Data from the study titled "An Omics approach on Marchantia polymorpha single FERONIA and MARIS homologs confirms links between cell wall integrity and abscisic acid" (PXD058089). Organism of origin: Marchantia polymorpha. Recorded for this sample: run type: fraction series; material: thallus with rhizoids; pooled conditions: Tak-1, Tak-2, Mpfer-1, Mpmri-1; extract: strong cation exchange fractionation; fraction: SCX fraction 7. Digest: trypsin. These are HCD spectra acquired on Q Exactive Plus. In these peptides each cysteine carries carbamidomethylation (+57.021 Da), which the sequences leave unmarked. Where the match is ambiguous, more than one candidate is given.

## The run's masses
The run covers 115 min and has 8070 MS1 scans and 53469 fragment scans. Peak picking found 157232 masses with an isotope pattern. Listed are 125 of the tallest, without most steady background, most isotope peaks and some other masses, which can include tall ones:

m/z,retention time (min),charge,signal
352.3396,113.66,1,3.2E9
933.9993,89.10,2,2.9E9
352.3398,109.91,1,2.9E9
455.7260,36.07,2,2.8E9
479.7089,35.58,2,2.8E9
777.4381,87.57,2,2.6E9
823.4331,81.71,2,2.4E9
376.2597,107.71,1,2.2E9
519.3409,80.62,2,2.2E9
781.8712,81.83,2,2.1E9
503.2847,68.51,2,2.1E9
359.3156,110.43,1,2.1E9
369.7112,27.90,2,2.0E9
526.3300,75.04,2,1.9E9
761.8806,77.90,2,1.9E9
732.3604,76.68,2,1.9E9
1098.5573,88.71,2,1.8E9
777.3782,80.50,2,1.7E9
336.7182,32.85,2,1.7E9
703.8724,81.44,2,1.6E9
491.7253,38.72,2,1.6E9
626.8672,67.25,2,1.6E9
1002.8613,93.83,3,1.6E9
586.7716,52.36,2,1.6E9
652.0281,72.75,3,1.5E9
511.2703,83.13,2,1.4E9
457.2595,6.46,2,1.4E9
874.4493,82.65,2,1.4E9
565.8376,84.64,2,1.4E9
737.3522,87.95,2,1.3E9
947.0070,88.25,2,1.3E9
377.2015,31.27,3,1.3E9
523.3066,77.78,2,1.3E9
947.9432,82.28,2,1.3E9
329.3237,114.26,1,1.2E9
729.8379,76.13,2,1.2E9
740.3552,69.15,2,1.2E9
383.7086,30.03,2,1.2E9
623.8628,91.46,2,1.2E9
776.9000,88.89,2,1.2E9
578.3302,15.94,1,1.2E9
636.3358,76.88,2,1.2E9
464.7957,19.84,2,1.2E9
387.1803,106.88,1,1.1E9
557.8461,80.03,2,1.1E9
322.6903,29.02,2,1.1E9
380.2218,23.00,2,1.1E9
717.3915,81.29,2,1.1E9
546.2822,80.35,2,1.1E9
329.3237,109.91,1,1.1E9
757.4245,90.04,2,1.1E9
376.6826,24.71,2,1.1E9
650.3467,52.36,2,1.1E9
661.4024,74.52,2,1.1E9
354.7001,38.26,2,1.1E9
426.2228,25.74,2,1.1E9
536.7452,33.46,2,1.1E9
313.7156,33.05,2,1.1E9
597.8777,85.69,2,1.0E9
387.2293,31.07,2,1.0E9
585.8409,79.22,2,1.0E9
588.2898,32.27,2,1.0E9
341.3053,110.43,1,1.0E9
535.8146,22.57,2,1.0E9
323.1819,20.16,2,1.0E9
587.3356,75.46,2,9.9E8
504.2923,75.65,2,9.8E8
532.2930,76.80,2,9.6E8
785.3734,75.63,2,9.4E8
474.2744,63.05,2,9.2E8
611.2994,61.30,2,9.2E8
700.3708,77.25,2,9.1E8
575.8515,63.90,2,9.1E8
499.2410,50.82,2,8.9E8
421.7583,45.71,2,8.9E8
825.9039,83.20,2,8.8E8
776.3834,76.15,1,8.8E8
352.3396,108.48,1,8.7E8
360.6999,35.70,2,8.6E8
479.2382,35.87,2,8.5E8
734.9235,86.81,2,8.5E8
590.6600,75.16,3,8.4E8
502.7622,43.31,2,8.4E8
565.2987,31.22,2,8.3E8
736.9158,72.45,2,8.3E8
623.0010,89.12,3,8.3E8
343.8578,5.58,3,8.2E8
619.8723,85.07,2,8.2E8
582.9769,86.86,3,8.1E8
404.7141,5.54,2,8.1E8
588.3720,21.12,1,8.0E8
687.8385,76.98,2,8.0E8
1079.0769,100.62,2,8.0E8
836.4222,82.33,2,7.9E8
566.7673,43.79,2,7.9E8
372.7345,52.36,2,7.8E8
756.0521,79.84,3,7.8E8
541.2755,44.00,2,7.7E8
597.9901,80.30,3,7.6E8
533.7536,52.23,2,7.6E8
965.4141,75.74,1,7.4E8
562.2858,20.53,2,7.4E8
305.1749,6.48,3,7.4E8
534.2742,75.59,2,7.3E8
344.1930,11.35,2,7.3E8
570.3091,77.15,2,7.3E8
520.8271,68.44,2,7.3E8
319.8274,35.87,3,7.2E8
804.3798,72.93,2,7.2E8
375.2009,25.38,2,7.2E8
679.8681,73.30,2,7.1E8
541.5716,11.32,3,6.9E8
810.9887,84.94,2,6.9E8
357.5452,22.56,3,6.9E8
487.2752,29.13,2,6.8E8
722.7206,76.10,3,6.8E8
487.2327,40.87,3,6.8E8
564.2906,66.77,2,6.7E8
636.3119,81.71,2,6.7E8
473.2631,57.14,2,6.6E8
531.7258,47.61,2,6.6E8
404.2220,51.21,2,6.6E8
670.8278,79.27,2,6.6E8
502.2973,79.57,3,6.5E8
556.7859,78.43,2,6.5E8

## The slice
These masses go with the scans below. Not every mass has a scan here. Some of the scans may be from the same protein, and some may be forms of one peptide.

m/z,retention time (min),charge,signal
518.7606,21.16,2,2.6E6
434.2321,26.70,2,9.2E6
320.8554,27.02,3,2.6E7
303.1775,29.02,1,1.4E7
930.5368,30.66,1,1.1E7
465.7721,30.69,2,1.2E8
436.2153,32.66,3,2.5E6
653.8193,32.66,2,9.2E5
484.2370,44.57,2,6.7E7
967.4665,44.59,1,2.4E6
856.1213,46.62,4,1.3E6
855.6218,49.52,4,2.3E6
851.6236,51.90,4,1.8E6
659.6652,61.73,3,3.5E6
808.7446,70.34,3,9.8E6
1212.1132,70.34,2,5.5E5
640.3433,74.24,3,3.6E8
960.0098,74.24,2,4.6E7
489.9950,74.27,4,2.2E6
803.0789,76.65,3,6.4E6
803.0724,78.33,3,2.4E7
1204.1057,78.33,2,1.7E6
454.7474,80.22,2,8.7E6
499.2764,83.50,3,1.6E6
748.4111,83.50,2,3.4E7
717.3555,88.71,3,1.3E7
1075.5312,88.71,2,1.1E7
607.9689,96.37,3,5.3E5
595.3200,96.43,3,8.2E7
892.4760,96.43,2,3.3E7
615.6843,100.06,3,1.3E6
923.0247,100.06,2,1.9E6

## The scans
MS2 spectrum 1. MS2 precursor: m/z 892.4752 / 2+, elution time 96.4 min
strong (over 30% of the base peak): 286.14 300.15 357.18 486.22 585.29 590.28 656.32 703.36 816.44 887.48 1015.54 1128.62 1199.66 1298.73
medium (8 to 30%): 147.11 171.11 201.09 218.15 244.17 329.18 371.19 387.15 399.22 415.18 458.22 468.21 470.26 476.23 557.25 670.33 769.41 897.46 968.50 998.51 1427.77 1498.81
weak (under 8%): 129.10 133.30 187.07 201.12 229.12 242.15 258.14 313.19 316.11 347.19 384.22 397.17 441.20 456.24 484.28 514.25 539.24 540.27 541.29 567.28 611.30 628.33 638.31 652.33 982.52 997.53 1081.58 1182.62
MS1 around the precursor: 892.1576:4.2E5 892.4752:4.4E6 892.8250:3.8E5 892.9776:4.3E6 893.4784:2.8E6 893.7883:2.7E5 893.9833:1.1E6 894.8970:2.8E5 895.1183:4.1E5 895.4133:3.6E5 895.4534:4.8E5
Peak annotations: y1 +K (147.11); y2 +A (218.15); y3 +E (347.19); y4 +E (476.23); y5 +N (590.28); y6 +L (703.36); y7 +L (816.44); y8 +A (887.48); y9 +Q (1015.54); y10 +I (1128.62); y11 +A (1199.66); y12 +V (1298.73); y13 +E (1427.77); y14 +A (1498.81); b2 +AD (187.07); b3 +V (286.14); b4 +A (357.18); b5 +E (486.22); b6 +V (585.29); b7 +A (656.32); b8 +I (769.41); b9 +Q (897.46); b10 +A (968.50); b11 +L (1081.58); y1-H2O (129.10); y2-NH3 (201.12); y3-H2O (329.18); y4-H2O (458.22); y9-H2O (997.53); y9-NH3 (998.51); y11-NH3 (1182.62); b5-H2O (468.21); b6-H2O (567.28); b7-H2O (638.31); a3 (258.14); a7 (628.33); int VA (171.11); int AE (201.09); int EV (229.12); int IQ (242.15); int VAE (300.15); int AIQ (313.19); int AEVA (371.19); int AIQA (384.22); int VAEV (399.22); int DVAE (415.18); int LLNE (470.26)
Putative peptide: ADVAEVAIQALLNEEAK (99%)

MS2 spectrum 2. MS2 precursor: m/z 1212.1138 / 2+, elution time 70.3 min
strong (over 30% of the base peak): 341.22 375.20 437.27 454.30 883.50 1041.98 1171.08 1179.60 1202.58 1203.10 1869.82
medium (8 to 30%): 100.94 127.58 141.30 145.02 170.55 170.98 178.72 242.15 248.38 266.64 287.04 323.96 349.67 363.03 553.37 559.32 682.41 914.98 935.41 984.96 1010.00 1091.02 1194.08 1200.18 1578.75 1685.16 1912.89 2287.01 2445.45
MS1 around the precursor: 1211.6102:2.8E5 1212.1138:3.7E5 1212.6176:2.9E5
Peak annotations: y4 (375.20); y6 +AL (559.32); y9 +PLN (883.50); y16 (1578.75); y19 +GSM(ox) (1869.82); y20²⁺ +V (984.96); y22²⁺ +VL (1091.02); b2 +QI (242.15); b3 +V (341.22); b4 +L (454.30); b5 +V (553.37); b4-NH3 (437.27); precursor-CH4SO²⁺ (1179.60); precursor-NH3²⁺ (1203.10)
Putative peptide: QIVLVGSM(ox)GGTNDNHPLNALGNGK as its M+1 isotope (90%)

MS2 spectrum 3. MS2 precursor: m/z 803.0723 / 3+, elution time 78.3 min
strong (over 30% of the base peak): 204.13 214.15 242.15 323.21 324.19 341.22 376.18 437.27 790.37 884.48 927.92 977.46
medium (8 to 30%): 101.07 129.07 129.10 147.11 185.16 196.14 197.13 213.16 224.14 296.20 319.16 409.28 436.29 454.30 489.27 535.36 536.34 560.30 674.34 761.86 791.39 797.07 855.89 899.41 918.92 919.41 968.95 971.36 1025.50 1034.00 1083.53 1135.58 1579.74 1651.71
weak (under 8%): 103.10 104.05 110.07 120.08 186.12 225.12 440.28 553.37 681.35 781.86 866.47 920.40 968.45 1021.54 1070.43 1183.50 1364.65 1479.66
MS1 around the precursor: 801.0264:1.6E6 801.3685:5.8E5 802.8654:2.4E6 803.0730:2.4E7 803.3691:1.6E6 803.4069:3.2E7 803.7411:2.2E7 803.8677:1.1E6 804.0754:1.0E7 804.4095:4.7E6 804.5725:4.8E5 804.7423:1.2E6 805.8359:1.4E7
Peak annotations: y1 +K (147.11); y2 +G (204.13); y3 +N(deam) (319.16); y4 +G (376.18); y5 +L (489.27); y6 +A (560.30); y7 +N (674.34); y9 +PL (884.48); y10 +H (1021.54); y11 +N (1135.58); y13 +ND (1364.65); y15²⁺ +GT (761.86); y16 +G (1579.74); y16²⁺ (790.37); y17²⁺ +M (855.89); y18²⁺ +S (899.41); y19²⁺ +G (927.92); y20²⁺ +V (977.46); y21²⁺ +L (1034.00); y22²⁺ +V (1083.53); b2 +QI (242.15); b3 +V (341.22); b4 +L (454.30); b5 +V (553.37); y1-H2O (129.10); y2-H2O (186.12); y16-NH3²⁺ (781.86); y19-H2O²⁺ (918.92); y19-NH3²⁺ (919.41); y20-H2O²⁺ (968.45); y20-NH3²⁺ (968.95); b2-H2O (224.14); b2-NH3 (225.12); b3-H2O (323.21); b3-NH3 (324.19); b4-H2O (436.29); b4-NH3 (437.27); b5-H2O (535.36); b5-NH3 (536.34); a1 (101.07); a2 (214.15); precursor-H2O³⁺ (797.07); int IV-CO (185.16); int IV (213.16); imm(M) (104.05); imm(H) (110.07)
Putative peptide: QIVLVGSMGGTNDNHPLNALGN(deam)GK (99%)

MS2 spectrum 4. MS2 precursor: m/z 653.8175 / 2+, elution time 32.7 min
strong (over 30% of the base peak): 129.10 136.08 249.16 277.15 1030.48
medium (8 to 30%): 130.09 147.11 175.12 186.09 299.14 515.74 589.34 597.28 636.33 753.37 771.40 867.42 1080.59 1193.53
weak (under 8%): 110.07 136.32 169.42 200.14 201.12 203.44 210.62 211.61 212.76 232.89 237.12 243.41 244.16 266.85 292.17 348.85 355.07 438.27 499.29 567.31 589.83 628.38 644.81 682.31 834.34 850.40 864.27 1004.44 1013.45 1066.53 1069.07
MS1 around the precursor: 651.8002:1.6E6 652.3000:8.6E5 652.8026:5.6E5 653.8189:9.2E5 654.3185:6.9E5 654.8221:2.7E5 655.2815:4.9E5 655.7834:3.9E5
Peak annotations: y1 +K (147.11); y3 +YK (438.27); y4 +E (567.31); y6 +GE (753.37); y7 +N (867.42); y8 +Y (1030.48); y8²⁺ (515.74); y9 +Y (1193.53); y9²⁺ (597.28); b2 +LY (277.15); y1-H2O (129.10); y1-NH3 (130.09); y7-NH3 (850.40); y8-NH3 (1013.45); a2 (249.16); precursor-H2O²⁺ (644.81); int YK (292.17); imm(Y) (136.08)
Putative peptide: LYYNGEEYKK (99%)

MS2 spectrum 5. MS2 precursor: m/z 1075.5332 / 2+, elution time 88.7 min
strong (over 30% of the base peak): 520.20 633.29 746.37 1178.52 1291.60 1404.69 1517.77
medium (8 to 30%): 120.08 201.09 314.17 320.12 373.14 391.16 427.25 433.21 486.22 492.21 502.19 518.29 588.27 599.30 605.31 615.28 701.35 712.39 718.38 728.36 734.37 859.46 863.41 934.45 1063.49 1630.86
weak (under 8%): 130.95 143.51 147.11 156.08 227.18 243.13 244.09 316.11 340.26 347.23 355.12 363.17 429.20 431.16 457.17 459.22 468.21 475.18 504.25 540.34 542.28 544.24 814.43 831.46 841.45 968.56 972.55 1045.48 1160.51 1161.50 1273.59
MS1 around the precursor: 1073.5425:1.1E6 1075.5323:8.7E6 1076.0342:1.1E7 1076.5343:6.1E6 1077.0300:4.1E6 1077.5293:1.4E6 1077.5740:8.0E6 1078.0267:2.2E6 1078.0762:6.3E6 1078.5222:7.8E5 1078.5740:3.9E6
Peak annotations: y1 +K (147.11); y3 +TV (347.23); y5 +GN (518.29); y7 +ES (734.37); y8 +E (863.41); y9 +A (934.45); y10 +E (1063.49); y11 +D (1178.52); y12 +I (1291.60); y13 +I (1404.69); y14 +L (1517.77); y15 +I (1630.86); b3 +FGD (320.12); b4 +A (391.16); b5 +E (520.20); b6 +I (633.29); b7 +L (746.37); b8 +I (859.46); y10-H2O (1045.48); y11-H2O (1160.51); y11-NH3 (1161.50); y12-H2O (1273.59); b5-H2O (502.19); b6-H2O (615.28); b7-H2O (728.36); b8-H2O (841.45); a4 (363.17); a5 (492.21); a7 (718.38); a8 (831.46); int AE (201.09); int IL (227.18); int EI (243.13); int GDA (244.09); int AEI (314.17); int DAE (316.11); int ILI (340.26); int GDAE (373.14); int AEIL (427.25); int DAEI (429.20); imm(F) (120.08)
Putative peptide: FGDAEILIIDEAEESGNTVK (99%)

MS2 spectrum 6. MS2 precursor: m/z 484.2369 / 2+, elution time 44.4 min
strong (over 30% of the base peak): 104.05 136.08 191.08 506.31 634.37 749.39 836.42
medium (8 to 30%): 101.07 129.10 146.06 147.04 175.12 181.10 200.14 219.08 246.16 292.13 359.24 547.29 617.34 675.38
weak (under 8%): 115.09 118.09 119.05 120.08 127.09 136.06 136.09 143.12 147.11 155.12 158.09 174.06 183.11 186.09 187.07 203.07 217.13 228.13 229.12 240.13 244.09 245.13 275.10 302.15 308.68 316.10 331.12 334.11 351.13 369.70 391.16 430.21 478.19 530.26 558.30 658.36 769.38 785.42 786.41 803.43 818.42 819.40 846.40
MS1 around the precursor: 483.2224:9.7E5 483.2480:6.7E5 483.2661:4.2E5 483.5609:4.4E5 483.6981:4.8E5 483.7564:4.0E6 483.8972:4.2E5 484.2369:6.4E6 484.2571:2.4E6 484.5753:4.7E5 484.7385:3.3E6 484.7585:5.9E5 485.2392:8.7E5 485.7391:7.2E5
Peak annotations: y1 +R (175.12); y2 +A (246.16); y3 +I (359.24); y4 +F (506.31); y5 +Q (634.37); y6 +D (749.39); y7 +S (836.42); b2 +MS (219.08); b3 +D (334.11); y1-NH3 (158.09); y5-NH3 (617.34); y7-H2O (818.42); y7-NH3 (819.40); b3-H2O (316.10); a2 (191.08); int SD (203.07); int DQ (244.09); int SDQ (331.12); int DQF (391.16); int SDQF (478.19); imm(Q) (101.07); imm(M) (104.05); imm(F) (120.08)
Putative peptide: MSDQFIAR (99%)

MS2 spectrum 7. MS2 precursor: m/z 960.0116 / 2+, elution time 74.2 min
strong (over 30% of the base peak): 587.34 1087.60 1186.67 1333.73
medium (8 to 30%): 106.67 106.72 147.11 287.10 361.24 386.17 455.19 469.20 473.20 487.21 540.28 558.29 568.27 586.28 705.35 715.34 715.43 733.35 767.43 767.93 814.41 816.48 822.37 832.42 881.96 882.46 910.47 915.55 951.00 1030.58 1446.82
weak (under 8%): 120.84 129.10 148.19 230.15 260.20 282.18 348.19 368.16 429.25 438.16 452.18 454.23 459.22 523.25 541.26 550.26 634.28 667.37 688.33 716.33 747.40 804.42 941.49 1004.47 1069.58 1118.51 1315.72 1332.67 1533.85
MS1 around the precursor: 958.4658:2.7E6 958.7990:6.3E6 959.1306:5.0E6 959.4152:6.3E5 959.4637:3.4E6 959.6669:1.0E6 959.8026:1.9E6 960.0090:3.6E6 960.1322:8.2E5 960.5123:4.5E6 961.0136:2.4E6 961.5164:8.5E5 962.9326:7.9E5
Peak annotations: y1 +K (147.11); y2 +L (260.20); y3 +T (361.24); y5 +PE (587.34); y6 +K (715.43); y7 +T (816.48); y8 +V (915.55); y9 +D (1030.58); y10 +G (1087.60); y11 +V (1186.67); y12 +F (1333.73); y12²⁺ (667.37); y13 +I (1446.82); y14 +S (1533.85); y14²⁺ (767.43); y17²⁺ +GGD (881.96); y18²⁺ +G (910.47); b5 (386.17); b6 +S (473.20); b7 +I (586.28); b8 +F (733.35); b9 +V (832.42); b11 +GD (1004.47); b14 +VTK (1332.67); y10-H2O (1069.58); y12-H2O (1315.72); b5-H2O (368.16); b6-H2O (455.19); b7-H2O (568.27); b8-H2O (715.34); b9-H2O (814.41); a2 (129.10); a7 (558.29); a8 (705.35); a9 (804.42); precursor-H2O²⁺ (951.00); int TK (230.15); int GGGD (287.10); int SIF (348.19); y14²⁺ 13C (767.93); y17²⁺ 13C (882.46)
Putative peptide: VGGGDSIFVGDVTKPETLK (99%)

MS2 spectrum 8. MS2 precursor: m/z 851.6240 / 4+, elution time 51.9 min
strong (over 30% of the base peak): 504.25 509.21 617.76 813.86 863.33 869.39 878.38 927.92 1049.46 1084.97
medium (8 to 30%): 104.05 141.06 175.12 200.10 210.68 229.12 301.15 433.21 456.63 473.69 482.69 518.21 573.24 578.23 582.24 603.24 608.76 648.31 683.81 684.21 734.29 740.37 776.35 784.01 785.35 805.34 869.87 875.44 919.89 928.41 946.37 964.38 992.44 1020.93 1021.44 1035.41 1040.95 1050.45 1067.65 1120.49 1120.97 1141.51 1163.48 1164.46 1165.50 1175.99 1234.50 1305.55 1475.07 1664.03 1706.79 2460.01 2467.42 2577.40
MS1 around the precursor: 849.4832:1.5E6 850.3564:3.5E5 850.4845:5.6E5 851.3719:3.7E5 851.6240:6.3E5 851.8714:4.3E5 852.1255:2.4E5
Peak annotations: y1 +R (175.12); y4 +NGS (433.21); y5 +A (504.25); y7 +HV (740.37); y12 (1141.51); y16²⁺ (785.35); y17²⁺ +G (813.86); y18²⁺ +E (878.38); y19²⁺ +V (927.92); y20²⁺ +E (992.44); y21²⁺ +G (1020.93); y22²⁺ +G (1049.46); y23²⁺ +A (1084.97); y24²⁺ +A (1120.49); b5 (603.24); b6 +M (734.29); b7 +E (863.33); b8 +T (964.38); b8²⁺ (482.69); b9 +A (1035.41); b9²⁺ (518.21); b10 +Q (1163.48); b10²⁺ (582.24); b11 +A (1234.50); b11²⁺ (617.76); b12 +A (1305.55); y14-NH3²⁺ (683.81); y16-H2O²⁺ (776.35); y17-NH3²⁺ (805.34); y18-H2O²⁺ (869.39); y18-NH3²⁺ (869.87); y22-NH3²⁺ (1040.95); y25-NH3²⁺ (1175.99); b8-H2O (946.37); b8-H2O²⁺ (473.69); b9-H2O²⁺ (509.21); b10-H2O²⁺ (573.24); b11-H2O²⁺ (608.76); int AQ (200.10); int EV (229.12); int TAQ (301.15); imm(M) (104.05)
Putative peptide: MRDAEMETAQAAGGEVEGGEQNGGSAEHVANGSR as its M+1 isotope (99%)

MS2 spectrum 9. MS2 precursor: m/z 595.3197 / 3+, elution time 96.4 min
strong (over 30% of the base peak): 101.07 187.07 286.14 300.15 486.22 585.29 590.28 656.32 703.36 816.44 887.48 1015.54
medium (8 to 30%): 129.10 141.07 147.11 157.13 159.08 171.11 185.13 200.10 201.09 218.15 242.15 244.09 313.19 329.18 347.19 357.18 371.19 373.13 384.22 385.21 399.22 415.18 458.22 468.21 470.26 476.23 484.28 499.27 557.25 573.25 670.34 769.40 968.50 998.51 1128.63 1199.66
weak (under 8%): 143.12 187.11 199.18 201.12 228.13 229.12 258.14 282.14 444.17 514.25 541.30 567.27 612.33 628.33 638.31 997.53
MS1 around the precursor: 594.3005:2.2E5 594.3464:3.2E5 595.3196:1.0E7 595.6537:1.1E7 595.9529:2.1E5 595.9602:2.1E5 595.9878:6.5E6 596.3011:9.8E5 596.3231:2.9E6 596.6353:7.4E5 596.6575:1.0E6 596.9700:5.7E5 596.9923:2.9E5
Same neutral mass as scan 1, in a different charge state and at about the same time. The peaks in common include that scan's y4, y5, y6, y7, y8, y9, y10 and y11.
Peak annotations: y1 +K (147.11); y2 +A (218.15); y3 +E (347.19); y4 +E (476.23); y5 +N (590.28); y6 +L (703.36); y7 +L (816.44); y8 +A (887.48); y9 +Q (1015.54); y10 +I (1128.63); y11 +A (1199.66); b2 +AD (187.07); b3 +V (286.14); b4 +A (357.18); b5 +E (486.22); b6 +V (585.29); b7 +A (656.32); b8 +I (769.40); b10 +QA (968.50); y1-H2O (129.10); y2-NH3 (201.12); y3-H2O (329.18); y4-H2O (458.22); y5-NH3 (573.25); y9-H2O (997.53); y9-NH3 (998.51); y9-H2O²⁺ (499.27); b5-H2O (468.21); b6-H2O (567.27); b7-H2O (638.31); a2 (159.08); a3 (258.14); a7 (628.33); int VA-CO (143.12); int AI-CO (157.13); int VA (171.11); int AI (185.13); int QA (200.10); int AE (201.09); int LN (228.13); int EV (229.12); int IQ (242.15); int NE (244.09); int VAE-H2O (282.14); int VAE (300.15); int AIQ (313.19); int AEVA (371.19); int NEE (373.13); int AIQA (384.22); int VAEV (399.22); int DVAE (415.18); int NEEA (444.17); int LLNE (470.26); imm(Q) (101.07)
Putative peptide: ADVAEVAIQALLNEEAK (99%)

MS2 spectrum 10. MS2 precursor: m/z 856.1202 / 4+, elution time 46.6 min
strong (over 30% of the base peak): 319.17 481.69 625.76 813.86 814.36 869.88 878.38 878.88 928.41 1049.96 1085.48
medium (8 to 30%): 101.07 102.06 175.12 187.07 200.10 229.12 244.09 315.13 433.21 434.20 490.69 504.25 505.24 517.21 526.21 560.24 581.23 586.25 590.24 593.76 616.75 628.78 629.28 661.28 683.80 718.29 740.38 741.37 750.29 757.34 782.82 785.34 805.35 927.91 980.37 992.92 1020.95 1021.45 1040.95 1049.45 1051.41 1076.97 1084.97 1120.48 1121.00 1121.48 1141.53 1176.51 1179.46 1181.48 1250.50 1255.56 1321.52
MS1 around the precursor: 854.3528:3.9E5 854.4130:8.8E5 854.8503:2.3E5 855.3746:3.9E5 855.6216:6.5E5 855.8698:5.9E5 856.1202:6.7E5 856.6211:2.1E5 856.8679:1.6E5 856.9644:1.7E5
Peak annotations: y1 +R (175.12); y3 +GS (319.17); y4 +N (433.21); y5 +A (504.25); y7 +HV (740.38); y12 (1141.53); y13 +N (1255.56); y16²⁺ +GEQ (785.34); y17²⁺ +G (813.86); y18²⁺ +E (878.38); y19²⁺ +V (927.91); y21²⁺ +GE (1020.95); y22²⁺ +G (1049.45); y23²⁺ +A (1084.97); y24²⁺ +A (1120.48); b6 (750.29); b8 +ET (980.37); b8²⁺ (490.69); b9 +A (1051.41); b9²⁺ (526.21); b10 +Q (1179.46); b10²⁺ (590.24); b11 +A (1250.50); b11²⁺ (625.76); b12 +A (1321.52); b12²⁺ (661.28); b14²⁺ +GG (718.29); b15²⁺ +E (782.82); y10-H2O²⁺ (505.24); y14-NH3²⁺ (683.80); y17-NH3²⁺ (805.35); y18-NH3²⁺ (869.88); y22-NH3²⁺ (1040.95); b8-H2O²⁺ (481.69); b9-H2O²⁺ (517.21); b10-H2O²⁺ (581.23); b11-H2O²⁺ (616.75); int DA (187.07); int AQ (200.10); int EV (229.12); int GGE (244.09); int GEQ (315.13); imm(Q) (101.07); imm(E) (102.06); y17²⁺ 13C (814.36); y18²⁺ 13C (878.88); y19²⁺ 13C (928.41); y21²⁺ 13C (1021.45); y22²⁺ 13C (1049.96); y23²⁺ 13C (1085.48)
Putative peptide: MRDAEM(ox)ETAQAAGGEVEGGEQNGGSAEHVANGSR as its M+3 isotope (55%); M(ox)RDAEMETAQAAGGEVEGGEQNGGSAEHVANGSR as its M+3 isotope (25%); MRDAEM(ox)ETAQAAGGEVEGGEQN(deam)GGSAEHVANGSR as its M+2 isotope (15%)

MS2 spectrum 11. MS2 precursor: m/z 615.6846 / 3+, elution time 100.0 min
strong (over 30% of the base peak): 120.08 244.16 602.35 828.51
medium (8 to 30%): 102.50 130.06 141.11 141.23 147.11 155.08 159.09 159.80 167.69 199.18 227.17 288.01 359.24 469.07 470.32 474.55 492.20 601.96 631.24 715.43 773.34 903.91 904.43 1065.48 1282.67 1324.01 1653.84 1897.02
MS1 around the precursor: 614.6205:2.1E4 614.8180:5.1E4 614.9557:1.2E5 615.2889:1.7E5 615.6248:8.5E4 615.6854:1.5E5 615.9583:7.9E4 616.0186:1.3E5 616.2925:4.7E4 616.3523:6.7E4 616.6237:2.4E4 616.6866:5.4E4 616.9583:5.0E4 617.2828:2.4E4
Peak annotations: y1 +K (147.11); y2 +P (244.16); y6 (602.35); y7 +L (715.43); y8 +I (828.51); b5 (492.20); b9 (904.43); b8-H2O (773.34); int LI-CO (199.18); int LI (227.17); imm(F) (120.08)
Putative peptide: EAFSGIDALIILTSAVPK (90%)

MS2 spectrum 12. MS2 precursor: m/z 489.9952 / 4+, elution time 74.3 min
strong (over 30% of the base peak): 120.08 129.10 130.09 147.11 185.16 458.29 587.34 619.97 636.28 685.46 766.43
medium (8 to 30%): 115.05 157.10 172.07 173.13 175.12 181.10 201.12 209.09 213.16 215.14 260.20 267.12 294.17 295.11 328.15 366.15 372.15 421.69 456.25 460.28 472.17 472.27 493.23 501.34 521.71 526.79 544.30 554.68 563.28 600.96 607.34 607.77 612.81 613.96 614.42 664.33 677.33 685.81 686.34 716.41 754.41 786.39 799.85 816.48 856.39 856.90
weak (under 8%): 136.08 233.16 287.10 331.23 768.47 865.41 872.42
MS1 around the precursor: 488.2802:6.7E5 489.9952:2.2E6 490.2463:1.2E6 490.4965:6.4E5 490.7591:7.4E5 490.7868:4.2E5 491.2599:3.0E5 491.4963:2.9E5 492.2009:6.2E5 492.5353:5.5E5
Against scan 7, this peptide measures about 37.94 Da heavier. Shared peaks include scan 7's y1, y2, y5 and y7. Moved by the same mass, divided by the ion's charge: that scan's y12²⁺ to 686.34, y14²⁺ to 786.39.
Peak annotations: y1 +K (147.11); y2 +L (260.20); y5 +PET (587.34); y5²⁺ (294.17); y7 +TK (816.48); y8²⁺ +V (458.29); y10²⁺ +GD(ca) (563.28); y11²⁺ +V (612.81); y12²⁺ +F (686.34); y14²⁺ +SI (786.39); y16²⁺ +GD (872.42); y17³⁺ +G (600.96); y18³⁺ +G (619.97); b2 +VG (157.10); b14²⁺ (685.81); y1-NH3 (130.09); y4-H2O (472.27); y12-H2O²⁺ (677.33); a2 (129.10); int GG (115.05); int GGG (172.07); int SI-CO (173.13); int SI (201.12); int TL (215.14); int GGGD (287.10); int PET (328.15); imm(F) (120.08)
Putative peptide: VGGGDSIFVGDVTKPETLK and a calcium ion in place of two protons (+37.947 Da), position not fixed by the fragments (90%)

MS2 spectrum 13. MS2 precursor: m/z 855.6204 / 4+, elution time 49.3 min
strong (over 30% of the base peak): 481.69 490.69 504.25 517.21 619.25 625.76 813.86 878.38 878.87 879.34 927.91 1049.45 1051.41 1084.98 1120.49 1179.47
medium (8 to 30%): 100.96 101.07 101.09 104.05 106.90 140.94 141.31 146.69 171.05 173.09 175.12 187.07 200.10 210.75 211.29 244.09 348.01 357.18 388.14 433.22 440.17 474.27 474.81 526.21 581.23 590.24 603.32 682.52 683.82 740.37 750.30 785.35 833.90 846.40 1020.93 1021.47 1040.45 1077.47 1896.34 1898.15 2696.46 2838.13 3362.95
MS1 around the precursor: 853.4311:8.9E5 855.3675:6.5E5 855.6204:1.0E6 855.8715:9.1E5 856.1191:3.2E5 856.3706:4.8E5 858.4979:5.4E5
Peak annotations: y1 +R (175.12); y4 +NGS (433.22); y5 +A (504.25); y6 +V (603.32); y7 +H (740.37); y16²⁺ (785.35); y17²⁺ +G (813.86); y18²⁺ +E (878.38); y19²⁺ +V (927.91); y21²⁺ +GE (1020.93); y22²⁺ +G (1049.45); y23²⁺ +A (1084.98); y24²⁺ +A (1120.49); b5 (619.25); b6 +M (750.30); b7 +E (879.34); b7²⁺ (440.17); b8²⁺ +T (490.69); b9 +A (1051.41); b9²⁺ (526.21); b10 +Q (1179.47); b10²⁺ (590.24); b11²⁺ +A (625.76); y22-H2O²⁺ (1040.45); b8-H2O²⁺ (481.69); b9-H2O²⁺ (517.21); b10-H2O²⁺ (581.23); int TA (173.09); int DA (187.07); int AQ (200.10); int GGE (244.09); imm(Q) (101.07); imm(M) (104.05)
Putative peptide: M(ox)RDAEMETAQAAGGEVEGGEQNGGSAEHVANGSR as its M+1 isotope (98%)

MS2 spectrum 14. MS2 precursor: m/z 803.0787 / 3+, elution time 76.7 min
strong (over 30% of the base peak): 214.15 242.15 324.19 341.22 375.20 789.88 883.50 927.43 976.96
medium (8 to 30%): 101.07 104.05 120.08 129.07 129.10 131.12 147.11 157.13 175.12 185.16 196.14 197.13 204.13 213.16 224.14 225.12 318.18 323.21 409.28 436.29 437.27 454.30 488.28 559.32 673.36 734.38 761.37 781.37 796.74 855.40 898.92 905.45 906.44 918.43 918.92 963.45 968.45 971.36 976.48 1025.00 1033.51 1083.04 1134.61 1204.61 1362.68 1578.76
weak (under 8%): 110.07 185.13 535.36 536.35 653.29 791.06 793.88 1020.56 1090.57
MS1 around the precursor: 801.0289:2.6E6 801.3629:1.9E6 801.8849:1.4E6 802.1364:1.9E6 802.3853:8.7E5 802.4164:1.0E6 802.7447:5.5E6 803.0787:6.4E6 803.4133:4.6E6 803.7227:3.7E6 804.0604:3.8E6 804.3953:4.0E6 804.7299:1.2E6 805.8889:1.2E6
Peak annotations: y1 +K (147.11); y2 +G (204.13); y3 +N (318.18); y4 +G (375.20); y5 +L (488.28); y6 +A (559.32); y7 +N (673.36); y9 +PL (883.50); y10 +H (1020.56); y11 +N (1134.61); y15²⁺ (761.37); y16 +G (1578.76); y16²⁺ (789.88); y17²⁺ +M (855.40); y18²⁺ +S (898.92); y19²⁺ +G (927.43); y20²⁺ +V (976.96); y21²⁺ +L (1033.51); y22²⁺ +V (1083.04); b2 +QI (242.15); b3 +V (341.22); b4 +L (454.30); y1-H2O (129.10); y16-NH3²⁺ (781.37); y19-H2O²⁺ (918.43); y19-NH3²⁺ (918.92); y20-NH3²⁺ (968.45); y21-NH3²⁺ (1025.00); b2-H2O (224.14); b2-NH3 (225.12); b3-H2O (323.21); b3-NH3 (324.19); b4-H2O (436.29); b4-NH3 (437.27); b5-H2O (535.36); b5-NH3 (536.35); a1 (101.07); a2 (214.15); precursor-H2O³⁺ (796.74); int AL-CO (157.13); int AL (185.13); int IV-CO (185.16); int IV (213.16); imm(M) (104.05); imm(H) (110.07)
Putative peptide: QIVLVGSMGGTNDNHPLNALGNGK as its M+1 isotope (99%)

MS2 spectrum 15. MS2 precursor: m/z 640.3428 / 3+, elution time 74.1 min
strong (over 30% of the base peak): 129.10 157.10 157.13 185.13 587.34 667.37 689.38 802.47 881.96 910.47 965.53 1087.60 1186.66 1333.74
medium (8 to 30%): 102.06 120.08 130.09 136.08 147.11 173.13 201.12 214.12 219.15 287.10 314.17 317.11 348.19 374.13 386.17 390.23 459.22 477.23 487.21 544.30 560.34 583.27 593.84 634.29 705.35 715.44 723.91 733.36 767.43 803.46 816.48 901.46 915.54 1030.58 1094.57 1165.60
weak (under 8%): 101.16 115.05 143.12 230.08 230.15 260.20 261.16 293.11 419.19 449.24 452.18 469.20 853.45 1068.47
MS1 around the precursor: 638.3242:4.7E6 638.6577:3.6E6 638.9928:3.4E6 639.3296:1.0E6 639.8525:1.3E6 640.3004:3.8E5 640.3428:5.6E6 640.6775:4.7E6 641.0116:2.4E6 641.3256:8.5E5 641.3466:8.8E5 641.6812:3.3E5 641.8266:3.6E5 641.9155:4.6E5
Same neutral mass as scan 7, in a different charge state and at about the same time. Recurring here: scan 7's y9, y10, y11, y12, y12²⁺, y14²⁺, y17²⁺ and y18²⁺.
Peak annotations: y1 +K (147.11); y2 +L (260.20); y5 +PET (587.34); y7 +TK (816.48); y9 +DV (1030.58); y10 +G (1087.60); y10²⁺ (544.30); y11 +V (1186.66); y11²⁺ (593.84); y12 +F (1333.74); y12²⁺ (667.37); y13²⁺ +I (723.91); y14²⁺ +S (767.43); y16²⁺ +GD (853.45); y17²⁺ +G (881.96); y18²⁺ +G (910.47); b2 +VG (157.10); b3 +G (214.12); b5 +GD (386.17); y1-NH3 (130.09); a2 (129.10); int GG (115.05); int SI-CO (173.13); int SI (201.12); int GGD (230.08); int TK (230.15); int IF (261.16); int GGGD (287.10); int GGDS (317.11); int SIF (348.19); int FVGD (419.19); imm(E) (102.06); imm(F) (120.08)
Putative peptide: VGGGDSIFVGDVTKPETLK (99%)

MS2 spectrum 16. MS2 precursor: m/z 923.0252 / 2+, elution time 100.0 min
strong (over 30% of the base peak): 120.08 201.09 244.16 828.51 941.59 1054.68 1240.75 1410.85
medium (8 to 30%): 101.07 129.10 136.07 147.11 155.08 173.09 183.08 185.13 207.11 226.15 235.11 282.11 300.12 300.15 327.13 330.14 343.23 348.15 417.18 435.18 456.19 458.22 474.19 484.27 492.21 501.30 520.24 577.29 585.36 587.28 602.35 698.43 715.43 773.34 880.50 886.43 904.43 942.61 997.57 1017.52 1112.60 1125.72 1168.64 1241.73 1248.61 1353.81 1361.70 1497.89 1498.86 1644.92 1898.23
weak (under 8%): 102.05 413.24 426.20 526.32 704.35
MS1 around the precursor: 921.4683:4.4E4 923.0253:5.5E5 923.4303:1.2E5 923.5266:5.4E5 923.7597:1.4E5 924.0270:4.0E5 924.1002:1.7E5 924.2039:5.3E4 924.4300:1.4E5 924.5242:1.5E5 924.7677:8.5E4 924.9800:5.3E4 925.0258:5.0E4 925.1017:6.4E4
Same neutral mass as scan 11, at another charge and at about the same time. Shared peaks include that scan's b5, b9, y1, y2, y6, y7 and y8.
Peak annotations: y1 +K (147.11); y2 +P (244.16); y3 +V (343.23); y5 +SA (501.30); y6 +T (602.35); y7 +L (715.43); y8 +I (828.51); y9 +I (941.59); y10 +L (1054.68); y11 +A (1125.72); y12 +D (1240.75); y13 +I (1353.81); y14 +G (1410.85); y15 +S (1497.89); y16 +F (1644.92); b2 +EA (201.09); b3 +F (348.15); b4 +S (435.18); b5 +G (492.21); b9 (904.43); b10 +I (1017.52); y1-H2O (129.10); y2-H2O (226.15); y5-NH3 (484.27); b2-H2O (183.08); b3-H2O (330.14); b4-H2O (417.18); b5-H2O (474.19); b6-H2O (587.28); b8-H2O (773.34); b9-H2O (886.43); b11-H2O (1112.60); a1 (102.05); a2 (173.09); int AL (185.13); int FS-CO (207.11); int FS (235.11); int IDA (300.15); int IDAL (413.24); imm(F) (120.08)
Putative peptide: EAFSGIDALIILTSAVPK (99%)

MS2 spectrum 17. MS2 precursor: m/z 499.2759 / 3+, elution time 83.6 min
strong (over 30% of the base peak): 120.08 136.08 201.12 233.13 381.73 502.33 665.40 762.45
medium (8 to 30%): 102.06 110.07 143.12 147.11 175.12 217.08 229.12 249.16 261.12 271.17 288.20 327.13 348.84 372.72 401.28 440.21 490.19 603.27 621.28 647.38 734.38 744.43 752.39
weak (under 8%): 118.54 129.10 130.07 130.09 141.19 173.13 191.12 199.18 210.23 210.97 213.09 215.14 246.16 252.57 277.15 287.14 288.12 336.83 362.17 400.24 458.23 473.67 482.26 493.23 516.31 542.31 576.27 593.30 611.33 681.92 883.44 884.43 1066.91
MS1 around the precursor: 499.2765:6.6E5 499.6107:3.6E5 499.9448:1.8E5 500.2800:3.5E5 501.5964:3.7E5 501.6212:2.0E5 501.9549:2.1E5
Peak annotations: y1 +R (175.12); y2 +I (288.20); y3 +I (401.28); y4 +T (502.33); y5 +Y (665.40); y6 +P (762.45); y6²⁺ (381.73); b2 +YL (277.15); b6 (621.28); b7 +L (734.38); y2-NH3 (271.17); y5-H2O (647.38); y6-H2O (744.43); y6-H2O²⁺ (372.72); b6-H2O (603.27); a2 (249.16); int LS-CO (173.13); int LS (201.12); int TI (215.14); int SE (217.08); int PY-CO (233.13); int PY (261.12); int SEA (288.12); int PYT (362.17); imm(E) (102.06); imm(Y) (136.08)
Putative peptide: YLSEAGLPYTIIR (99%)

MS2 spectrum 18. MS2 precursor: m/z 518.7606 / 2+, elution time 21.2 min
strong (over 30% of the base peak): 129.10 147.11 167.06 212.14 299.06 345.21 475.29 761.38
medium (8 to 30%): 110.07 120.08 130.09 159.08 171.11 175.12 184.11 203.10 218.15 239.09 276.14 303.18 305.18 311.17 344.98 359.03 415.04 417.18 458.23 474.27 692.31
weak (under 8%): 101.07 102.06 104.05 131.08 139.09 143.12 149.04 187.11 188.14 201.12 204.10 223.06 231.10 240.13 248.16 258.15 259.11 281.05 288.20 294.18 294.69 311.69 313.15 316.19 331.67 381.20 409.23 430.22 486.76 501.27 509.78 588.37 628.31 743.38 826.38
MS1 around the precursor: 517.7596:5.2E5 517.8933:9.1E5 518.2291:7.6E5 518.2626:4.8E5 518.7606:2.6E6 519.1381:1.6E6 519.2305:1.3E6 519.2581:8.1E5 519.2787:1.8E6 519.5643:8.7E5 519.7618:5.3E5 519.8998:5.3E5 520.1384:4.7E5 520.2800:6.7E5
Peak annotations: y1 +K (147.11); y2 +T (248.16); y3 +P (345.21); y7 (761.38); y7²⁺ (381.20); b2 +M(ox)K (276.14); b6 (692.31); y1-H2O (129.10); y1-NH3 (130.09); y7-H2O (743.38); b2-CH4SO (212.14); b2-NH3 (259.11); b6-CH4SO (628.31); precursor-CH4SO²⁺ (486.76); int PGFD (417.18); imm(M) (104.05); imm(F) (120.08)
Putative peptide: M(ox)KPGFDPTK (99%)

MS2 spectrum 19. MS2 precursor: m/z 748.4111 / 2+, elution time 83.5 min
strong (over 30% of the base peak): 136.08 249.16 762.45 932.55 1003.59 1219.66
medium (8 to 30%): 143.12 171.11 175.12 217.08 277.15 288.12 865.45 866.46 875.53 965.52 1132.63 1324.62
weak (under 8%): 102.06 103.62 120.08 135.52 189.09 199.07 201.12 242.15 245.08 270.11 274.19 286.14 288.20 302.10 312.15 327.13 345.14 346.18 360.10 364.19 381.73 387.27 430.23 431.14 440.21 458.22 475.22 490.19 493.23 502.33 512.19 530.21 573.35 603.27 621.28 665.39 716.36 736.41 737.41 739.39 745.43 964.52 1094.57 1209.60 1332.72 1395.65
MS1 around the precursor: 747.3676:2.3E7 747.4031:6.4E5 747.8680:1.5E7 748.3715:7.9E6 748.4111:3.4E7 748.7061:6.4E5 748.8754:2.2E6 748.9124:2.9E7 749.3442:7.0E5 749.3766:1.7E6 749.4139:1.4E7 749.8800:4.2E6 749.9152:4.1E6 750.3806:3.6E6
Same neutral mass as scan 17, in a different charge state and at about the same time. Recurring here: that scan's b2, b6, y1, y2, y4, y5, y6 and y6²⁺.
Peak annotations: y1 +R (175.12); y2 +I (288.20); y4 +TI (502.33); y5 +Y (665.39); y6 +P (762.45); y6²⁺ (381.73); y7 +L (875.53); y8 +G (932.55); y9 +A (1003.59); y10 +E (1132.63); y11 +S (1219.66); b2 +YL (277.15); b3 +S (364.19); b4 +E (493.23); b6 +AG (621.28); y6-NH3 (745.43); b3-H2O (346.18); b4-H2O (475.22); b6-H2O (603.27); b7-H2O (716.36); a2 (249.16); int SE-CO (189.09); int SE-H2O (199.07); int LS (201.12); int SE (217.08); int AGL (242.15); int SEA-H2O (270.11); int SEA (288.12); int SEAG (345.14); imm(E) (102.06); imm(Y) (136.08)
Putative peptide: YLSEAGLPYTIIR (99%)
Further peaks fit a co-eluting peptide: VADDEVEYWIVR/2 at m/z 747.37, with b2 (171.11); y2 (274.19); b3 (286.14); y3 (387.27); b5 (530.21); y4 (573.35); y5 (736.41); y6 (865.45); y7 (964.52)

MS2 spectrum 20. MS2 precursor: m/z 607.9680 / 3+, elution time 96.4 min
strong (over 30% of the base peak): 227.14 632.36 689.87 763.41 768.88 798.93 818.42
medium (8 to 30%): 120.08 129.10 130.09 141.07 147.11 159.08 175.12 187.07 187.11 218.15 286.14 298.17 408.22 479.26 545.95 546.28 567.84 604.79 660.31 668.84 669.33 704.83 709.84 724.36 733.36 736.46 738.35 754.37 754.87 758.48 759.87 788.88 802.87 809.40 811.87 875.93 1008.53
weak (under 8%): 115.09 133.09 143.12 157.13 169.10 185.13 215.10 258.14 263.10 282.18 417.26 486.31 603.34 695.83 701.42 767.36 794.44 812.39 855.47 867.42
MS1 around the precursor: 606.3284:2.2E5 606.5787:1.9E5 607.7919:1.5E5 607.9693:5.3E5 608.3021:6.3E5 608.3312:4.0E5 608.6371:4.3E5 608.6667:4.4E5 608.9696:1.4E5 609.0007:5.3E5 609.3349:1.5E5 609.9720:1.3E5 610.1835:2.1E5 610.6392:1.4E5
Peak annotations: y1 +K (147.11); y2 +A (218.15); y12²⁺ (668.84); y13²⁺ +E (733.36); y14²⁺ +A (768.88); y15²⁺ +V (818.42); y15³⁺ (545.95); y16²⁺ +D (875.93); b2 +AD (187.07); b3 +V (286.14); y1-H2O (129.10); y1-NH3 (130.09); y13-H2O²⁺ (724.36); y14-H2O²⁺ (759.87); y15-H2O²⁺ (809.40); y16-NH3²⁺ (867.42); a2 (159.08); a3 (258.14); y15³⁺ 13C (546.28)
Putative peptide: ADVAEVAIQALLNEEAK + a calcium ion in place of two protons (+37.947 Da) (site open) (40%)

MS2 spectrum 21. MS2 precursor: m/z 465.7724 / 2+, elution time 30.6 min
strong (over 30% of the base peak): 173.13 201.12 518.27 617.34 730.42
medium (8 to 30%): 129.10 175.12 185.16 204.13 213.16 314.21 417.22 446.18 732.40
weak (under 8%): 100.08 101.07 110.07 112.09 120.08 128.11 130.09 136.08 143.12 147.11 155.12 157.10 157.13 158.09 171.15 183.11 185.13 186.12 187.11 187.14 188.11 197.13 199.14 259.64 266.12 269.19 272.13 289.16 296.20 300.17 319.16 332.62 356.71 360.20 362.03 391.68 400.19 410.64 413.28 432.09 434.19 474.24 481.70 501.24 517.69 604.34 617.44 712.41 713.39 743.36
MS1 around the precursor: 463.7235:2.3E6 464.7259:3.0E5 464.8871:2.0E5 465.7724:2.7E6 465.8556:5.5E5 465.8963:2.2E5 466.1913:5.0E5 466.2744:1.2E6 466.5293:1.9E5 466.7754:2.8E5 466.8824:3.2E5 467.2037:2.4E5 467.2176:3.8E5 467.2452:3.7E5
Peak annotations: y1 +R (175.12); y3 +GG (289.16); y4 +A (360.20); y5 +G (417.22); y6 +T (518.27); y6²⁺ (259.64); y7 +V (617.34); y8 +L (730.42); b2 +TV (201.12); b3 +L (314.21); b4 +V (413.28); y1-NH3 (158.09); y3-NH3 (272.13); y5-NH3 (400.19); y6-NH3 (501.24); y7-H2O²⁺ (300.17); y8-H2O (712.41); y8-NH3 (713.39); y8-H2O²⁺ (356.71); b2-H2O (183.11); b3-H2O (296.20); a2 (173.13); int VL-CO (185.16); int VL (213.16); imm(R-NH3) (112.09)
Putative peptide: TVLVTGAGGR (99%)

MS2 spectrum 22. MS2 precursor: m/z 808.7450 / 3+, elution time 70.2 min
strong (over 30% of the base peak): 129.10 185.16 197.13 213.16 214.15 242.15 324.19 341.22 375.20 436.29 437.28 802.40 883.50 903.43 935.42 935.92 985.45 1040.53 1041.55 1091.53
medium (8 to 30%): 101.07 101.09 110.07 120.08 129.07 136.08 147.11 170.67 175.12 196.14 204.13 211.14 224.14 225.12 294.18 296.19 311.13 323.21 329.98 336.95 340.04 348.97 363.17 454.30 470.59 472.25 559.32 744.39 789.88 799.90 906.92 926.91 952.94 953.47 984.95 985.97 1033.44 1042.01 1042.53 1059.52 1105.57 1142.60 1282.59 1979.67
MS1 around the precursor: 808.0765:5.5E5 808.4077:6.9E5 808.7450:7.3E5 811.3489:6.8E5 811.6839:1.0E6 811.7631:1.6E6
Peak annotations: y1 +K (147.11); y2 +G (204.13); y4 +GN (375.20); y6 +AL (559.32); y9 +PLN (883.50); y16²⁺ (789.88); y18²⁺ +SM(ox) (906.92); y19²⁺ +G (935.42); y20²⁺ +V (984.95); b2 +QI (242.15); b3 +V (341.22); b4 +L (454.30); y1-H2O (129.10); y19-CH4SO²⁺ (903.43); y19-NH3²⁺ (926.91); b2-H2O (224.14); b2-NH3 (225.12); b3-H2O (323.21); b3-NH3 (324.19); b4-H2O (436.29); b4-NH3 (437.28); b11-H2O (1041.55); b11-NH3 (1042.53); a1 (101.07); a2 (214.15); precursor-NH3³⁺ (802.40); int IV-CO (185.16); int IV (213.16); imm(H) (110.07); y19²⁺ 13C (935.92); y20²⁺ 13C (985.45)
Putative peptide: QIVLVGSM(ox)GGTNDNHPLNALGNGK as its M+2 isotope (90%)

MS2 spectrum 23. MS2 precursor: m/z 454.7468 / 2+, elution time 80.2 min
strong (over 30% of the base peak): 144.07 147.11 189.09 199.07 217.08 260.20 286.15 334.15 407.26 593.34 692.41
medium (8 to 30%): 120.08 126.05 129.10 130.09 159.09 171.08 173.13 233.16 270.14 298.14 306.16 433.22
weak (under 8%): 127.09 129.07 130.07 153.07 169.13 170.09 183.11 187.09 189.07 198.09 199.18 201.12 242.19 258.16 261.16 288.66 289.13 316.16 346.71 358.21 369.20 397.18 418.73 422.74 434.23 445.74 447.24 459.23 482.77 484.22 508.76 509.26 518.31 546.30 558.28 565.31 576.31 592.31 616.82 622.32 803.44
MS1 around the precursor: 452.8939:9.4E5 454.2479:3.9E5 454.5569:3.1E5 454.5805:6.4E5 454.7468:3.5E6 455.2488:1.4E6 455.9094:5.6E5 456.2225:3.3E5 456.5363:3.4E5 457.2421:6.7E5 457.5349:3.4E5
Peak annotations: y1 +K (147.11); y2 +I (260.20); y3 +F (407.26); y4 +W (593.34); y5 +V (692.41); y5²⁺ (346.71); b2 +DT (217.08); y1-H2O (129.10); y1-NH3 (130.09); y2-H2O (242.19); y4-NH3²⁺ (288.66); b2-H2O (199.07); b3-H2O (298.14); b4-H2O (484.22); a2 (189.09); precursor-H2O²⁺ (445.74); int TV-CO (173.13); int TV-H2O (183.11); int TV (201.12); int FI-CO (233.16); int VW-CO (258.16); int FI (261.16); int VW (286.15); int WF-CO (306.16); int WF (334.15); int VWF (433.22); int WFI (447.24); int VWFI (546.30); imm(F) (120.08); imm(W) (159.09)
Putative peptide: DTVWFIK (99%)

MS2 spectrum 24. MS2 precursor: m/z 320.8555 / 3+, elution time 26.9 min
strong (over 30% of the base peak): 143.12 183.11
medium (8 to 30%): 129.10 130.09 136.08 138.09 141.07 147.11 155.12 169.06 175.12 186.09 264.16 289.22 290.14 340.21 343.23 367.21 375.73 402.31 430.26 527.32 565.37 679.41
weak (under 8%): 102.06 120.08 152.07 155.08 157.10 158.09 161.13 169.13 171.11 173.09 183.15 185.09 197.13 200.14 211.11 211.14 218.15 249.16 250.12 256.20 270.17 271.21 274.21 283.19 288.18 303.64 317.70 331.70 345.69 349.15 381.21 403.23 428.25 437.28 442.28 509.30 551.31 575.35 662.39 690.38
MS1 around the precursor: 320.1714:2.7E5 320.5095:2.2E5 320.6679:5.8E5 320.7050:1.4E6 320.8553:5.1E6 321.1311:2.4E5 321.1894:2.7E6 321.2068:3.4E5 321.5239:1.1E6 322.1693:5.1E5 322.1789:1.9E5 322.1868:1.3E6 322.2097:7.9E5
Peak annotations: none
Putative peptide: none found

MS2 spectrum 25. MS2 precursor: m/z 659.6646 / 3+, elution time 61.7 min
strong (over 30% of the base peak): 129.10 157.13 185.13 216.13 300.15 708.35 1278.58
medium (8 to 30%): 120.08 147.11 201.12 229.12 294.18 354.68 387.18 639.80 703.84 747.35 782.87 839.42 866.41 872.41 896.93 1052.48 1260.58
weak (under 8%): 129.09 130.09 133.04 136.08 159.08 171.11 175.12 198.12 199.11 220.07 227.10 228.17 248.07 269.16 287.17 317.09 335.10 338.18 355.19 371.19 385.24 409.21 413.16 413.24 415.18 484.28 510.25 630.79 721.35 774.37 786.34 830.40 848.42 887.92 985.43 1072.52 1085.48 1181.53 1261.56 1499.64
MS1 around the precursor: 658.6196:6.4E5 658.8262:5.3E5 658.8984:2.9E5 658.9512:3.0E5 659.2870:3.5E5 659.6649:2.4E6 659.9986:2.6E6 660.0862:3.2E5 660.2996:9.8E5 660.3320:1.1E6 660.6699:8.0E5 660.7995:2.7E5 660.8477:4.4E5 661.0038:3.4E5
Peak annotations: y1 +K (147.11); y2 +F (294.18); y3 +D (409.21); y4 +T (510.25); y6 +PT (708.35); y6²⁺ (354.68); y8 +GT (866.41); y10 +GE (1052.48); y11 +E (1181.53); y12 +P (1278.58); y12²⁺ (639.80); y13²⁺ +K (703.84); y14²⁺ +S (747.35); y15²⁺ +A (782.87); y16²⁺ +L (839.42); y17²⁺ +D (896.93); b2 +AL (185.13); b3 +D (300.15); b4 +L (413.24); b5 +A (484.28); y1-H2O (129.10); y1-NH3 (130.09); y8-H2O (848.42); y12-H2O (1260.58); y12-NH3 (1261.56); y12-H2O²⁺ (630.79); y15-NH3²⁺ (774.37); y16-H2O²⁺ (830.40); y17-H2O²⁺ (887.92); a2 (157.13); a4 (385.24); int AS (159.08); int TP-CO (171.11); int SK-H2O (198.12); int TP (199.11); int LD-CO (201.12); int SK (216.13); int PE (227.10); int LD (229.12); int ASK-H2O (269.16); int ASK (287.17); int DLAS (387.18); int PEGE (413.16); int PTTD (415.18); imm(F) (120.08)
Putative peptide: ALDLASKPEGEGTPTTDFK (99%)

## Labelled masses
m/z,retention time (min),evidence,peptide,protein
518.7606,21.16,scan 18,M(ox)KPGFDPTK,NAD(P)-binding domain-containing protein (A0A176W1I1)
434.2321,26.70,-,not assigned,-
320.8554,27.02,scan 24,not assigned,-
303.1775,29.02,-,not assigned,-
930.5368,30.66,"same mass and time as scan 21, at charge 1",TVLVTGAGGR,NAD(P)-binding domain-containing protein (A0A176W1I1)
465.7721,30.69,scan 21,TVLVTGAGGR,NAD(P)-binding domain-containing protein (A0A176W1I1)
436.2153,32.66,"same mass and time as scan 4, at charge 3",LYYNGEEYKK,Thioredoxin domain-containing protein (A0A176W924)
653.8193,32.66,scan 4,LYYNGEEYKK,Thioredoxin domain-containing protein (A0A176W924)
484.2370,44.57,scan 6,MSDQFIAR,NAD(P)-binding domain-containing protein (A0A176W1I1)
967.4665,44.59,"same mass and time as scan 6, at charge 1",MSDQFIAR,NAD(P)-binding domain-containing protein (A0A176W1I1)
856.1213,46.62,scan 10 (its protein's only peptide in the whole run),MRDAEM(ox)ETAQAAGGEVEGGEQNGGSAEHVANGSR as its M+3 isotope (modification uncertain),VOC domain-containing protein (A0A176W188) (rests on one peptide)
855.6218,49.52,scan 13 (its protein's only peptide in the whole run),M(ox)RDAEMETAQAAGGEVEGGEQNGGSAEHVANGSR as its M+1 isotope,VOC domain-containing protein (A0A176W188) (rests on one peptide)
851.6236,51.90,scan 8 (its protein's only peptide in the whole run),MRDAEMETAQAAGGEVEGGEQNGGSAEHVANGSR as its M+1 isotope,VOC domain-containing protein (A0A176W188) (rests on one peptide)
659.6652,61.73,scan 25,ALDLASKPEGEGTPTTDFK,NAD(P)-binding domain-containing protein (A0A176W1I1)
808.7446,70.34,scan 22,QIVLVGSM(ox)GGTNDNHPLNALGNGK as its M+2 isotope,NAD(P)-binding domain-containing protein (A0A176W1I1)
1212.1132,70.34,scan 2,QIVLVGSM(ox)GGTNDNHPLNALGNGK as its M+1 isotope,NAD(P)-binding domain-containing protein (A0A176W1I1)
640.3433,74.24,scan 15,VGGGDSIFVGDVTKPETLK,NAD(P)-binding domain-containing protein (A0A176W1I1)
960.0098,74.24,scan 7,VGGGDSIFVGDVTKPETLK,NAD(P)-binding domain-containing protein (A0A176W1I1)
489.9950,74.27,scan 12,VGGGDSIFVGDVTKPETLK with a calcium ion in place of two protons (+37.947 Da) (unlocalised),NAD(P)-binding domain-containing protein (A0A176W1I1)
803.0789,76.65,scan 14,QIVLVGSMGGTNDNHPLNALGNGK as its M+1 isotope,NAD(P)-binding domain-containing protein (A0A176W1I1)
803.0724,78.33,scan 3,QIVLVGSMGGTNDNHPLNALGN(deam)GK,NAD(P)-binding domain-containing protein (A0A176W1I1)
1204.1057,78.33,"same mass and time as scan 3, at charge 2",QIVLVGSMGGTNDNHPLNALGN(deam)GK,NAD(P)-binding domain-containing protein (A0A176W1I1)
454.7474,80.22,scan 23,DTVWFIK,Thioredoxin domain-containing protein (A0A176W924)
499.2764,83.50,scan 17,YLSEAGLPYTIIR,NAD(P)-binding domain-containing protein (A0A176W1I1)
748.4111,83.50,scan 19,YLSEAGLPYTIIR,NAD(P)-binding domain-containing protein (A0A176W1I1)
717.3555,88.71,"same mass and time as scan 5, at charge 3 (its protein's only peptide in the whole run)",FGDAEILIIDEAEESGNTVK,VOC domain-containing protein (A0A176W188) (rests on one peptide)
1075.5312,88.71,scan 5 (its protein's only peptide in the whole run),FGDAEILIIDEAEESGNTVK,VOC domain-containing protein (A0A176W188) (rests on one peptide)
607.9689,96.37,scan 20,"ADVAEVAIQALLNEEAK and a calcium ion in place of two protons (+37.947 Da), position not fixed by the fragments (only a guess)","NAD(P)-binding domain-containing protein (A0A176W1I1), if the peptide is right"
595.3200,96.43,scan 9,ADVAEVAIQALLNEEAK,NAD(P)-binding domain-containing protein (A0A176W1I1)
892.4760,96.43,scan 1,ADVAEVAIQALLNEEAK,NAD(P)-binding domain-containing protein (A0A176W1I1)
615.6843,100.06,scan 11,EAFSGIDALIILTSAVPK,NAD(P)-binding domain-containing protein (A0A176W1I1)
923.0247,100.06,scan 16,EAFSGIDALIILTSAVPK,NAD(P)-binding domain-containing protein (A0A176W1I1)

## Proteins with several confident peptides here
- Scans 1, 2, 3, 6, 7, 9, 11, 12, 14, 15, 16, 17, 18, 19, 21, 22 and 25: 9 peptides of NAD(P)-binding domain-containing protein (AXG93_3437s1150, A0A176W1I1). These scans cover residues 103-112, 124-131, 143-188, 224-247, 258-270, 303-319 and 322-340 of its 350 residues. Scan 20 may belong here too.
- Scans 4 and 23: 2 peptides of Thioredoxin domain-containing protein (AXG93_1862s1200, A0A176W924). These scans cover residues 39-45 and 101-110 of its 144 residues.
- Scans 5, 8, 10 and 13: 2 peptides of VOC domain-containing protein (AXG93_3040s1390, A0A176W188). These scans cover residues 1-34 and 98-117 of its 200 residues.